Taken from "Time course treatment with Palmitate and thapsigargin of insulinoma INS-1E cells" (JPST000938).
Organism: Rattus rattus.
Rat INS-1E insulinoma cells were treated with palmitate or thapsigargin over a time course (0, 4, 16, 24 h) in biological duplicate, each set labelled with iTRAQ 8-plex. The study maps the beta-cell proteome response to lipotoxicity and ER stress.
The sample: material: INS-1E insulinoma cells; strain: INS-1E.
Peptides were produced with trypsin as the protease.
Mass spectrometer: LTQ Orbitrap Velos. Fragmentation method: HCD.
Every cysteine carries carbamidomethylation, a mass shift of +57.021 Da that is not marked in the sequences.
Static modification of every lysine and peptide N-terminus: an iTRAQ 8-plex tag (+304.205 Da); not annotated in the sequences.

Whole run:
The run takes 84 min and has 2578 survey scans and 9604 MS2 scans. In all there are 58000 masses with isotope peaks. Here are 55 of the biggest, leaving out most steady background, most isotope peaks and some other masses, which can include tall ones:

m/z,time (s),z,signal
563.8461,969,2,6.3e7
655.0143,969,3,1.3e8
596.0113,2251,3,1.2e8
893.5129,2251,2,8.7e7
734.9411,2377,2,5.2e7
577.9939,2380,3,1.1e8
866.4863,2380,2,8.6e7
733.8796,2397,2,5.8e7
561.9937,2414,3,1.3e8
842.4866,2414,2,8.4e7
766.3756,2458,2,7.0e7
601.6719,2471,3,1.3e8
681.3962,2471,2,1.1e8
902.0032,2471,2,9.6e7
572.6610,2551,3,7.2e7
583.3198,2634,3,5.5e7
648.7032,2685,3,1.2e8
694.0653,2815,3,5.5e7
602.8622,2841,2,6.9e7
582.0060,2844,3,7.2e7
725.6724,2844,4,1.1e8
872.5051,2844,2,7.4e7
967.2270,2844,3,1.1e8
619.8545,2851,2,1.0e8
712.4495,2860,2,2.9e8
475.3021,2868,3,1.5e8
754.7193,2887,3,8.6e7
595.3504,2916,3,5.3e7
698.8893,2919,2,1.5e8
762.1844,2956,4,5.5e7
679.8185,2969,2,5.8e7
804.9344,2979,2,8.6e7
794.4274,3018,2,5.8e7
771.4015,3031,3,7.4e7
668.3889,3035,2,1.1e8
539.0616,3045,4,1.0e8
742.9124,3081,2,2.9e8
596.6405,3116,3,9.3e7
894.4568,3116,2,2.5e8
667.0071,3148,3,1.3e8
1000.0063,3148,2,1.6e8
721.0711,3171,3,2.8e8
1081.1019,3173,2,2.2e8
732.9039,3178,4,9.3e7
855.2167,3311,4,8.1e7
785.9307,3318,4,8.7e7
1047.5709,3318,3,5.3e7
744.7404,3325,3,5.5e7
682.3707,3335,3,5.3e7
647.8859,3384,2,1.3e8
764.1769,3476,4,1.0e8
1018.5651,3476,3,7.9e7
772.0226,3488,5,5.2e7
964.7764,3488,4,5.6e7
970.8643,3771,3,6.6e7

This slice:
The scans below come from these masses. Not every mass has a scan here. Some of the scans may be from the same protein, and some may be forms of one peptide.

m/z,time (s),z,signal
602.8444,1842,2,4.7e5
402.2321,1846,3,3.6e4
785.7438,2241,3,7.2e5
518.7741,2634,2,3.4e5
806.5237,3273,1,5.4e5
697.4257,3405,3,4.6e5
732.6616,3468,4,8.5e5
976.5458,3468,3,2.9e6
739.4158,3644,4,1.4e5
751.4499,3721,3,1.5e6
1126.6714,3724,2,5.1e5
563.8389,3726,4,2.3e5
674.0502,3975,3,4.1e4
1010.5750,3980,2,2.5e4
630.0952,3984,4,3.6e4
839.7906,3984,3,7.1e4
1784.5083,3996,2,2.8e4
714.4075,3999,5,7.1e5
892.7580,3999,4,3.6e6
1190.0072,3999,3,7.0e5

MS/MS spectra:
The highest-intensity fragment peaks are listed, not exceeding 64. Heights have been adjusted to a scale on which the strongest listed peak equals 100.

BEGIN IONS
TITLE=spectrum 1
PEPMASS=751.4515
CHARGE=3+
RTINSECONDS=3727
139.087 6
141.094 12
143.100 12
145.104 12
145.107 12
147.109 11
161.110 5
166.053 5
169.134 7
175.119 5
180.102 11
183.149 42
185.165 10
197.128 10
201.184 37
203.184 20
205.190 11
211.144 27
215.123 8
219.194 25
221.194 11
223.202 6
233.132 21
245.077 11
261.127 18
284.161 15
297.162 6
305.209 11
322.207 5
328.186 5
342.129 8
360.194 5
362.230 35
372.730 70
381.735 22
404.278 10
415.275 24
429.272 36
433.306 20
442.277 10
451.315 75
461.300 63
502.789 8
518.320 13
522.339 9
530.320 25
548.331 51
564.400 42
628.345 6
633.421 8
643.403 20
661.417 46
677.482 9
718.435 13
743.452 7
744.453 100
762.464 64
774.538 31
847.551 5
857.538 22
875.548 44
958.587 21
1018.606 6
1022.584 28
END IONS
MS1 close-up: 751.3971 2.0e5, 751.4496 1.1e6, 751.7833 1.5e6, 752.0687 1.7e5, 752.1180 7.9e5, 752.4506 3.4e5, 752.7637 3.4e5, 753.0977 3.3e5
Peptide call: GVSLTLM[Oxidation]LVDEPLLK - 99%
Protein: Triokinase/FMN cyclase (Tkfc, Q4KLZ6, Rattus norvegicus)
Ion assignments:
744.453  b_5-H2O+
451.315  y_1+
762.464  b_5+
461.300  b_2+
548.331  b_3+
661.417  b_4+
875.548  b_6+
564.400  y_2+
183.149  internal PL-CO
362.230  b_1+
774.538  y_4+
1022.584  b_7+
211.144  internal PL
530.320  b_3-H2O+
857.538  b_6-H2O+
233.132  internal LM[Oxidation]-CO
958.587  b_7-CH4SO+
433.306  a_2+
643.403  b_4-H2O+
261.127  internal LM[Oxidation]
245.077  internal DE
305.209  whole tag
677.482  y_3+
633.421  a_4+
342.129  internal DEP
1018.606  y_6+
360.194  internal M[Oxidation]LV
847.551  a_6+
328.186  internal LVD

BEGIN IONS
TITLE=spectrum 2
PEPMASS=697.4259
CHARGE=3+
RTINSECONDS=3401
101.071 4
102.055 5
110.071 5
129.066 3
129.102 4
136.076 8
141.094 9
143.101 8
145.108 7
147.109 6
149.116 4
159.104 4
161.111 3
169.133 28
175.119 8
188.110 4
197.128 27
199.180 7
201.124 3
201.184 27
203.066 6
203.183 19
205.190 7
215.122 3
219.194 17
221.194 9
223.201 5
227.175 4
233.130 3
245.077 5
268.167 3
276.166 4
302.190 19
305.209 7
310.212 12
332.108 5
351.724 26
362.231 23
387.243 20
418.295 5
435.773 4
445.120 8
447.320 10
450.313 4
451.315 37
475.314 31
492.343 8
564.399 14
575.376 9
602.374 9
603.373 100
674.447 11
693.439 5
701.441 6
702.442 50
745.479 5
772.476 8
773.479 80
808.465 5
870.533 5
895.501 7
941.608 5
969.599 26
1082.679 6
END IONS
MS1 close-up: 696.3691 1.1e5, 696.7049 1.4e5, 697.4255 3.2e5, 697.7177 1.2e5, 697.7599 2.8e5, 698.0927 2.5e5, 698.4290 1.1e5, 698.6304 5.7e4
Peptide call: GLQVAPVLLSDELK - 99%
Protein: Diphosphomevalonate decarboxylase (Mvd, Q62967, Rattus norvegicus)
Ion assignments:
603.373  b_3+
773.479  b_5+
702.442  b_4+
451.315  y_1+
475.314  b_2+
169.133  internal PV-CO
197.128  internal PV
969.599  b_7+
362.231  b_1+
564.399  y_2+
310.212  internal PVL
674.447  a_4+
447.320  a_2+
575.376  a_3+
199.180  internal LL-CO
895.501  y_5+
305.209  whole tag
203.066  internal SD
1082.679  b_8+
941.608  a_7+
332.108  internal SDE
245.077  internal DE
102.055  Imm-E
693.439  y_3+
808.465  y_4+
870.533  b_6+
745.479  a_5+
101.071  Imm-Q
227.175  internal LL
268.167  internal VAP
201.124  internal LS

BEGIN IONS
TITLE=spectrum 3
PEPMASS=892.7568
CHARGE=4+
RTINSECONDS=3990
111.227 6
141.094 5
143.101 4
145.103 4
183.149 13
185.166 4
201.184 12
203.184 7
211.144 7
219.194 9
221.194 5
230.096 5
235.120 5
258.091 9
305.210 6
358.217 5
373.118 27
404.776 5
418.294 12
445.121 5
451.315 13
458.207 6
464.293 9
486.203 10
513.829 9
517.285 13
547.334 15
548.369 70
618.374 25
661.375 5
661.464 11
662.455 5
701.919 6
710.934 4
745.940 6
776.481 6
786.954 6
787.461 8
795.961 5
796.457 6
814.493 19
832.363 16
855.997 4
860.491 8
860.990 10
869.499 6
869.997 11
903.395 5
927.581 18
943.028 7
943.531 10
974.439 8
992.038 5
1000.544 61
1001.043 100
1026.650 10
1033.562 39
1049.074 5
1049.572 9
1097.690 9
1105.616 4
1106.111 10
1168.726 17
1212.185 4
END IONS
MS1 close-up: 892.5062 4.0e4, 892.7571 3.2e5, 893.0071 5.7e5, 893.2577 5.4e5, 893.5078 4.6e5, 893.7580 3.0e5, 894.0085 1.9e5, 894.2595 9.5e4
Peptide call: LEAPVLVAAPHSTFFDPIVLLPCDLPK - 99%
Protein: 1-acylglycerol-3-phosphate O-acyltransferase 7 (Lysophosphatidic acid acyltransferase, eta) (Predicted) (Lpcat4, A6HP43, Rattus norvegicus)
Ion assignments:
1001.043  b_16++ isotope
548.369  y_2+
1000.544  b_16++
1033.562  y_6+
373.118  internal PCD
618.374  b_3+
814.493  b_5+
927.581  b_6+
1168.726  b_9+
547.334  b_2+
183.149  internal PI-CO
517.285  y_6++
451.315  y_1+
418.294  b_1+
869.997  b_14++ isotope
661.464  y_3+
943.531  b_15++ isotope
860.990  b_14-H2O++ isotope
1106.111  b_18++ isotope
1026.650  b_7+
486.203  internal LPCD
1049.572  b_17++ isotope
1097.690  b_8+
258.091  internal PC
787.461  b_13-H2O++ isotope
860.491  b_14-H2O++
943.028  b_15++
211.144  internal PI
305.210  whole tag
776.481  y_4+
786.954  b_13-H2O++
869.499  b_14++
701.919  b_11++
796.457  b_13++ isotope
235.120  internal PH
1049.074  b_17++
230.096  internal PC-CO
795.961  b_13++
1105.616  b_18++

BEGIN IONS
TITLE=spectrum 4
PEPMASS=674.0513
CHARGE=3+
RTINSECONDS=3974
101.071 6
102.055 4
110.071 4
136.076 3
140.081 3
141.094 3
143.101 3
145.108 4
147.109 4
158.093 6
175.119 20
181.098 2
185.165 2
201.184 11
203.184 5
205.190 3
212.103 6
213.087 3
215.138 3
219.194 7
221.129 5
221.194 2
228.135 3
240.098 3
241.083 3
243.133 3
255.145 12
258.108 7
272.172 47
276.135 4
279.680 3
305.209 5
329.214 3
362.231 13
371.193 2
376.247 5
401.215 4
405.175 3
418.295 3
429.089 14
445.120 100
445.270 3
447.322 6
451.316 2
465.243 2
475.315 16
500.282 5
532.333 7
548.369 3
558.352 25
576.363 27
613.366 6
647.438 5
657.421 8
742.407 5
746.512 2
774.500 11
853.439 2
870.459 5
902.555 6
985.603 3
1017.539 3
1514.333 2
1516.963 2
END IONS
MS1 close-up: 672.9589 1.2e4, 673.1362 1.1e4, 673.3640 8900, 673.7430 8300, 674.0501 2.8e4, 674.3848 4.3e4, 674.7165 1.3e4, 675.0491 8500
Peptide call: GLTVVQTFQELVEPR - 99%
Protein: Farnesyl pyrophosphate synthase (Fdps, P05369, Rattus norvegicus)
Ion assignments:
272.172  y_2+
576.363  b_3+
558.352  b_3-H2O+
175.119  y_1+
475.315  b_2+
362.231  b_1+
255.145  y_2-NH3+
774.500  b_5+
657.421  b_4-H2O+
258.108  internal QE
447.322  a_2+
613.366  y_5+
902.555  b_6+
158.093  y_1-NH3+
101.071  Imm-Q
500.282  y_4+
742.407  y_6+
305.209  whole tag
870.459  y_7+
401.215  y_3+
102.055  Imm-E
276.135  internal FQ
1017.539  y_8+
243.133  internal EL
215.138  internal LT
405.175  internal FQE
985.603  b_7-H2O+
548.369  a_3+
228.135  internal VQ
240.098  internal QE-H2O
371.193  internal QEL
853.439  y_7-NH3+
746.512  a_5+

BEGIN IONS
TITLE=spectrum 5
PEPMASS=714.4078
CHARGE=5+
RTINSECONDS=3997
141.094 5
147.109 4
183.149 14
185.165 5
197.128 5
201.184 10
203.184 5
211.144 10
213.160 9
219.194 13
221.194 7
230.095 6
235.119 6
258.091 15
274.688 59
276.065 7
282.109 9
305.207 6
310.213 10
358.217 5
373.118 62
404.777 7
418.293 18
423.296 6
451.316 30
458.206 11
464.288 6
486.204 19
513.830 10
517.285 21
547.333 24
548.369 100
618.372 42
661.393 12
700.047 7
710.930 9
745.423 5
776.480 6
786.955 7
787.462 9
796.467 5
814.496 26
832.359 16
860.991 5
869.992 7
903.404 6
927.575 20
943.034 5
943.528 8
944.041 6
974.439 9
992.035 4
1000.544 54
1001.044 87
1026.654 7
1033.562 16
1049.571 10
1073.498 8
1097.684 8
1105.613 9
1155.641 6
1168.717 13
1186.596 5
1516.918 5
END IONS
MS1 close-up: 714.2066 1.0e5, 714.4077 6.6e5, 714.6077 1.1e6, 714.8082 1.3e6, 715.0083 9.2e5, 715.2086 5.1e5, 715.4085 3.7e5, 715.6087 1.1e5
The same neutral mass as scan 3, at another charge and at about the same time. The peaks in common include that scan's b_15++, b_16++, b_18++, y_1+, y_2+, y_4+, y_6+ and y_6++.
Peptide call: LEAPVLVAAPHSTFFDPIVLLPCDLPK - 99%
Protein: 1-acylglycerol-3-phosphate O-acyltransferase 7 (Lysophosphatidic acid acyltransferase, eta) (Predicted) (Lpcat4, A6HP43, Rattus norvegicus)
Ion assignments:
548.369  y_2+
1001.044  b_16++ isotope
373.118  internal PCD
274.688  y_2++
1000.544  b_16++
618.372  b_3+
451.316  y_1+
814.496  b_5+
547.333  b_2+
517.285  y_6++
927.575  b_6+
486.204  internal LPCD
418.293  b_1+
1033.562  y_6+
258.091  internal PC
183.149  internal PI-CO
1168.717  b_9+
211.144  internal PI
310.213  internal PVL
787.462  b_13-H2O++ isotope
213.160  internal VL
1105.613  b_18++
943.528  b_15++ isotope
1097.684  b_8+
786.955  b_13-H2O++
1026.654  b_7+
276.065  internal CD
305.207  whole tag
944.041  b_15++ 2nd isotope
776.480  y_4+
235.119  internal PH
423.296  internal PIVL
230.095  internal PC-CO
943.034  b_15++
185.165  internal VL-CO
197.128  internal PV
745.423  b_12++

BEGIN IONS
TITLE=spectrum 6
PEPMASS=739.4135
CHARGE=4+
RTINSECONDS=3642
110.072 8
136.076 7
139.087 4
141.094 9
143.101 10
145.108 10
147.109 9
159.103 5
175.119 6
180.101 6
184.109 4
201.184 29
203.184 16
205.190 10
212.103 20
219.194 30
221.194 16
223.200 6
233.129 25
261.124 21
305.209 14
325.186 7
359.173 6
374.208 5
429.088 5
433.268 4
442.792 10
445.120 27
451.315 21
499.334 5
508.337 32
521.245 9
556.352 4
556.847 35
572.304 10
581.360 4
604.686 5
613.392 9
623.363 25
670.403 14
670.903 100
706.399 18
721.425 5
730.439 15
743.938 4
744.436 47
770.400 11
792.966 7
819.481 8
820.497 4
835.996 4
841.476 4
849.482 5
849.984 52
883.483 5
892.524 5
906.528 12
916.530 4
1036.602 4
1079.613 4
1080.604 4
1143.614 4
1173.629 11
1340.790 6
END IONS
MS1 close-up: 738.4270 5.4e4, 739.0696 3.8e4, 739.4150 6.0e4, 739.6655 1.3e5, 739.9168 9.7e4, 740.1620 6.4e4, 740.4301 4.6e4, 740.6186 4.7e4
Peptide call: FKLDLDFPNLPYLM[Oxidation]DGK - 99%
Protein: Glutathione S-transferase Mu 5 (Gstm5, Q9Z1B2, Rattus norvegicus)
Ion assignments:
670.903  b_6++
849.984  b_9++
744.436  b_7++
556.847  b_4++
508.337  y_2+
623.363  y_3+
233.129  internal PY-CO
261.124  internal PY
451.315  y_1+
212.103  internal PN
706.399  y_4-CH4SO+
305.209  whole tag
906.528  b_10++
770.400  y_4+
572.304  y_7++
442.792  b_2++
613.392  b_5++
521.245  internal PYLM[Oxidation]
819.481  y_5-CH4SO+
136.076  Imm-Y
792.966  b_8++
325.186  internal PNL
1340.790  b_6+
359.173  internal FPN
499.334  b_3++
883.483  y_5+
374.208  internal LPY
184.109  internal PN-CO
841.476  b_9-NH3++
820.497  y_5-CH4SO+ isotope
1080.604  y_7-CH4SO+ isotope
1079.613  y_7-CH4SO+

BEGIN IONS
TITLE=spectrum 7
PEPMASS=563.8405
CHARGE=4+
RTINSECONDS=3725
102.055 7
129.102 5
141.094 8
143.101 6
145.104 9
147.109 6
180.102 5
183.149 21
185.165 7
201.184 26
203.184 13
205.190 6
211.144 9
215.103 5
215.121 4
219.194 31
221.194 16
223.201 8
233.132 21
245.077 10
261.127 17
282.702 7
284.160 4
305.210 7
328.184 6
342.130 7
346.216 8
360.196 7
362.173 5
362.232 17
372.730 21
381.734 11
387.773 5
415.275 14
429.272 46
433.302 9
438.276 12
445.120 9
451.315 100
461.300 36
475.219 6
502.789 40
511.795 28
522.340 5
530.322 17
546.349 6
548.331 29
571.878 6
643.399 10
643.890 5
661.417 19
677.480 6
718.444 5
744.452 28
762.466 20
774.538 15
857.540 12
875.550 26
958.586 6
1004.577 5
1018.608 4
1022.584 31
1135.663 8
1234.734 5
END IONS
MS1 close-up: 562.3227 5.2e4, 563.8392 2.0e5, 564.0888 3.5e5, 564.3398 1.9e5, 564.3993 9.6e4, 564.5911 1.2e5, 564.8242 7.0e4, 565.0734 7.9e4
Same neutral mass as scan 1, at another charge and at about the same time. Shared peaks include scan 1's b_4+, b_5+, b_6+, b_7+, y_1+, y_3+, y_4+ and y_6+.
Peptide call: GVSLTLM[Oxidation]LVDEPLLK - 99%
Protein: Triokinase/FMN cyclase (Tkfc, Q4KLZ6, Rattus norvegicus)
Ion assignments:
451.315  y_1+
461.300  b_2+
1022.584  b_7+
548.331  b_3+
744.452  b_5-H2O+
875.550  b_6+
183.149  internal PL-CO
233.132  internal LM[Oxidation]-CO
762.466  b_5+
661.417  b_4+
530.322  b_3-H2O+
362.232  b_1+
261.127  internal LM[Oxidation]
774.538  y_4+
857.540  b_6-H2O+
643.399  b_4-H2O+
245.077  internal DE
211.144  internal PL
433.302  a_2+
1135.663  b_8+
360.196  internal M[Oxidation]LV
342.130  internal DEP
102.055  Imm-E
305.210  whole tag
282.702  y_2++
677.480  y_3+
958.586  b_7-CH4SO+
328.184  internal LVD
475.219  internal M[Oxidation]LVD
387.773  y_4++
215.103  internal VD
362.173  internal TLM[Oxidation]
1004.577  b_7-H2O+
1234.734  b_9+
1018.608  y_6+

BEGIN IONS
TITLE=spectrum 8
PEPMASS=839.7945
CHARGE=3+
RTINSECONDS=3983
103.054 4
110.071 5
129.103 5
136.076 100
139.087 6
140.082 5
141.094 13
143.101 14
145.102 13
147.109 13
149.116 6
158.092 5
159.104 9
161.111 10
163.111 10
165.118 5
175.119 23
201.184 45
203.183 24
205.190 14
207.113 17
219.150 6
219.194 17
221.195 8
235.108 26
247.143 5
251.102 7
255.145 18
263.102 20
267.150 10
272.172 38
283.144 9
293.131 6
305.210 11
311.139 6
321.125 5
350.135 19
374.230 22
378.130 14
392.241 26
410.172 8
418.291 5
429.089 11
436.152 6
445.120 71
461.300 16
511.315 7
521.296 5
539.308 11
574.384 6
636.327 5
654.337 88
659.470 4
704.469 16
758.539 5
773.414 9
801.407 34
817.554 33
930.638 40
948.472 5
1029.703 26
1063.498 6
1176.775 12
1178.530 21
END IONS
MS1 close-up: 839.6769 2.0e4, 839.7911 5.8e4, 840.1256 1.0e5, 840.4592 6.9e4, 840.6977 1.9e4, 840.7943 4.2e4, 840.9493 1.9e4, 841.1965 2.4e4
Peptide call: SFDFFDDYFVLLKPR - 99%
Protein: Sterile alpha motif domain containing 9 (Samd9, A0A0G2JVW6, Rattus norvegicus)
Ion assignments:
136.076  Imm-Y
654.337  b_3+
930.638  y_5+
272.172  y_2+
801.407  b_4+
817.554  y_4+
1029.703  y_6+
235.108  internal FD-CO
392.241  b_1+
175.119  y_1+
1178.530  b_7+
263.102  internal FD
255.145  y_2-NH3+
704.469  y_3+
378.130  internal FDD
1176.775  y_7+
539.308  b_2+
305.210  whole tag
283.144  internal YF-CO
773.414  a_4+
410.172  internal FDF
511.315  a_2+
219.150  internal FV-CO
1063.498  b_6+
311.139  internal YF
247.143  internal FV
636.327  b_3-H2O+
948.472  b_5+
158.092  y_1-NH3+
521.296  b_2-H2O+
758.539  internal VLLK
659.470  internal LLK

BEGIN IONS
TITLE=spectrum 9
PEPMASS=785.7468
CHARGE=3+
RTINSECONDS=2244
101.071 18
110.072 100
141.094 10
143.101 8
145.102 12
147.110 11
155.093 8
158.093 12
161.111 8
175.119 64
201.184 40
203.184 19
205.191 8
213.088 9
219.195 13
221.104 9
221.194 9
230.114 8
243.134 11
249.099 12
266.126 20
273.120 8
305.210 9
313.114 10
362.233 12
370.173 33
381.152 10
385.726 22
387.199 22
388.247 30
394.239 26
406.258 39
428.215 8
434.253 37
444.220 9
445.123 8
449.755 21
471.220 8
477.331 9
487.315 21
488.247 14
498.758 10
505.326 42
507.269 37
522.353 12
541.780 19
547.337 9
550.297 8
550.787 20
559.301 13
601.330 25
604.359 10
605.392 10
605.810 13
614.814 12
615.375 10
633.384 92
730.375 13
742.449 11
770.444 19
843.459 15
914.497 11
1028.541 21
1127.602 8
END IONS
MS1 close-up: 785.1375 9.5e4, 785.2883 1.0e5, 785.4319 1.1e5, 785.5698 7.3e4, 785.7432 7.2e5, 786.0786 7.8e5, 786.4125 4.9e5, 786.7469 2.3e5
Peptide call: TVQHQDSQVNALEITPDR - 99%
Protein: Target of rapamycin complex subunit LST8 (Mlst8, Q9Z2K5, Rattus norvegicus)
Ion assignments:
110.072  Imm-H
633.384  b_3+
175.119  y_1+
505.326  b_2+
406.258  b_1+
507.269  b_6++
370.173  y_3-NH3+
601.330  y_5+
385.726  b_4++
387.199  y_3+
449.755  b_5++
487.315  b_2-H2O+
1028.541  y_9+
266.126  internal QH
550.787  b_7++
541.780  b_7-H2O++
770.444  b_4+
101.071  Imm-Q
843.459  y_7+
488.247  y_4+
730.375  y_6+
605.810  b_8-H2O++
614.814  b_8++
158.093  y_1-NH3+
742.449  a_4+
914.497  y_8+
243.134  internal LE
498.758  b_6-NH3++
381.152  internal HQD
605.392  a_3+
615.375  b_3-H2O+
213.088  internal PD
305.210  whole tag
477.331  a_2+
428.215  internal NALE
471.220  y_4-NH3+
273.120  y_2-NH3+
1127.602  y_10+

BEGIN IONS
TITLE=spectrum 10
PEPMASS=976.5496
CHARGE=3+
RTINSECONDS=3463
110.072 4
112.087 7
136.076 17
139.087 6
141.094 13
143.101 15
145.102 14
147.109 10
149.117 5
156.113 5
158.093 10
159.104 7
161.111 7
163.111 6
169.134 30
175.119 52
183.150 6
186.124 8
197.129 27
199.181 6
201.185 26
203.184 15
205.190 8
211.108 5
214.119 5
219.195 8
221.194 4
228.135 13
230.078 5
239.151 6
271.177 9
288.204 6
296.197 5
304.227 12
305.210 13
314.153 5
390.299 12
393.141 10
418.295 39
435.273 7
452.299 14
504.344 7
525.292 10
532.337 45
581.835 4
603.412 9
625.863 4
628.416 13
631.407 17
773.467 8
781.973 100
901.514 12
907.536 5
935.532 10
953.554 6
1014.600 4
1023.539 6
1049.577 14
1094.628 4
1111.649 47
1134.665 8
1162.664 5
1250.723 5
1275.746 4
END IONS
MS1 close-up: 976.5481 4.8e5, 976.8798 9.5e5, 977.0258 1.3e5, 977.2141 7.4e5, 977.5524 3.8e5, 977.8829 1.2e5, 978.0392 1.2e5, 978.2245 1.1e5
Peptide call: INVYNDLNDPVVRPLGSENLLLR - 99%
Protein: Phospholipid-transporting ATPase (Atp11a, D4A7K5, Rattus norvegicus)
Ion assignments:
781.973  y_14++
175.119  y_1+
1111.649  y_10+
532.337  b_2+
418.295  b_1+
169.134  internal PV-CO
197.129  internal PV
631.407  b_3+
136.076  Imm-Y
452.299  internal PVVR
228.135  internal LN
305.210  whole tag
628.416  y_5+
901.514  y_8+
390.299  a_1+
158.093  y_1-NH3+
393.141  internal YND
271.177  y_2-NH3+
603.412  a_3+
186.124  internal NV-CO
773.467  y_14-NH3++
112.087  Imm-R-NH3
504.344  a_2+
1023.539  b_6+
288.204  y_2+
1250.723  y_11-NH3+
296.197  internal PVV
230.078  internal ND
214.119  internal NV
1014.600  y_9+
625.863  y_11-NH3++
1094.628  y_10-NH3+

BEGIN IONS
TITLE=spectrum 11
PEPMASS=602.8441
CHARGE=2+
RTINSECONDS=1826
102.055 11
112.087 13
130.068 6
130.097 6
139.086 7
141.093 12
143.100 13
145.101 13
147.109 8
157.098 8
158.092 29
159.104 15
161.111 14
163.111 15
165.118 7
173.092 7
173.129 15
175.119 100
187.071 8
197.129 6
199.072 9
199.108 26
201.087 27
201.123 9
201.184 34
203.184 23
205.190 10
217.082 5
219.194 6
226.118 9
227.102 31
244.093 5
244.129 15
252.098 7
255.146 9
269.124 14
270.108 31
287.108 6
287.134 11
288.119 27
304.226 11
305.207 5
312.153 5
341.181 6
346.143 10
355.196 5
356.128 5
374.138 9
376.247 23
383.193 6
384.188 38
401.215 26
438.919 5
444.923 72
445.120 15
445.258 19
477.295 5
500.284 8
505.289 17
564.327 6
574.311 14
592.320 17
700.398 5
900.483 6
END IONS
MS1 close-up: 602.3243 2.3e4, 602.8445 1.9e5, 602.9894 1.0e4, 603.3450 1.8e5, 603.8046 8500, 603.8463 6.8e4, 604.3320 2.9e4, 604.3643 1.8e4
Peptide call: AESIVPER - 99%
Protein: Diphosphomevalonate decarboxylase (Mvd, Q62967, Rattus norvegicus)
Ion assignments:
175.119  y_1+
384.188  y_3-NH3+
158.092  y_1-NH3+
401.215  y_3+
376.247  b_1+
505.289  b_2+
592.320  b_3+
574.311  b_3-H2O+
112.087  Imm-R-NH3
102.055  Imm-E
287.134  y_2-NH3+
500.284  y_4+
564.327  a_3+
383.193  y_3-H2O+
477.295  a_2+
700.398  y_6+
305.207  whole tag

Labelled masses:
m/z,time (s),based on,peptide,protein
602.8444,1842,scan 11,AESIVPER,Mvd
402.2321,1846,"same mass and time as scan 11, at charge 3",AESIVPER,Mvd
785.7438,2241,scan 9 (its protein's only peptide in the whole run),TVQHQDSQVNALEITPDR,Mlst8 (rests on one peptide)
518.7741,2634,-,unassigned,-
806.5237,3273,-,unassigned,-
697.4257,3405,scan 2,GLQVAPVLLSDELK,Mvd
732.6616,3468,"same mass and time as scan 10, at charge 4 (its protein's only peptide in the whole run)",INVYNDLNDPVVRPLGSENLLLR,Atp11a (rests on one peptide)
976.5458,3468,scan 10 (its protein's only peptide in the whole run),INVYNDLNDPVVRPLGSENLLLR,Atp11a (rests on one peptide)
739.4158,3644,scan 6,FKLDLDFPNLPYLM[Oxidation]DGK,Gstm5
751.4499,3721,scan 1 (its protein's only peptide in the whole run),GVSLTLM[Oxidation]LVDEPLLK,Tkfc (rests on one peptide)
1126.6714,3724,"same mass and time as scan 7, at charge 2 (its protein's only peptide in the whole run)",GVSLTLM[Oxidation]LVDEPLLK,Tkfc (rests on one peptide)
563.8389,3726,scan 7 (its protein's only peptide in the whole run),GVSLTLM[Oxidation]LVDEPLLK,Tkfc (rests on one peptide)
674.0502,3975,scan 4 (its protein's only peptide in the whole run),GLTVVQTFQELVEPR,Fdps (rests on one peptide)
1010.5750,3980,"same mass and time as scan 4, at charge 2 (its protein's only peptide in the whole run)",GLTVVQTFQELVEPR,Fdps (rests on one peptide)
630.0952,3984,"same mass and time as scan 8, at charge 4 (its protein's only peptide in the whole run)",SFDFFDDYFVLLKPR,Samd9 (rests on one peptide)
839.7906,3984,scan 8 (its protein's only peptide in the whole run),SFDFFDDYFVLLKPR,Samd9 (rests on one peptide)
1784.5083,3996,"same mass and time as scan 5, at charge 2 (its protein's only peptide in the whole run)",LEAPVLVAAPHSTFFDPIVLLPCDLPK,Lpcat4 (rests on one peptide)
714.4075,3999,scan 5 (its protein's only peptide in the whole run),LEAPVLVAAPHSTFFDPIVLLPCDLPK,Lpcat4 (rests on one peptide)
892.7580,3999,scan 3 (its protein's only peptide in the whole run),LEAPVLVAAPHSTFFDPIVLLPCDLPK,Lpcat4 (rests on one peptide)
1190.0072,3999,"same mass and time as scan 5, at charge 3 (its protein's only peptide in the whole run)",LEAPVLVAAPHSTFFDPIVLLPCDLPK,Lpcat4 (rests on one peptide)

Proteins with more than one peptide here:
- Scans 2 and 11: 2 peptides of Diphosphomevalonate decarboxylase (Mvd, Q62967, Rattus norvegicus). These scans cover residues 230-237 and 343-356 of its 401 residues.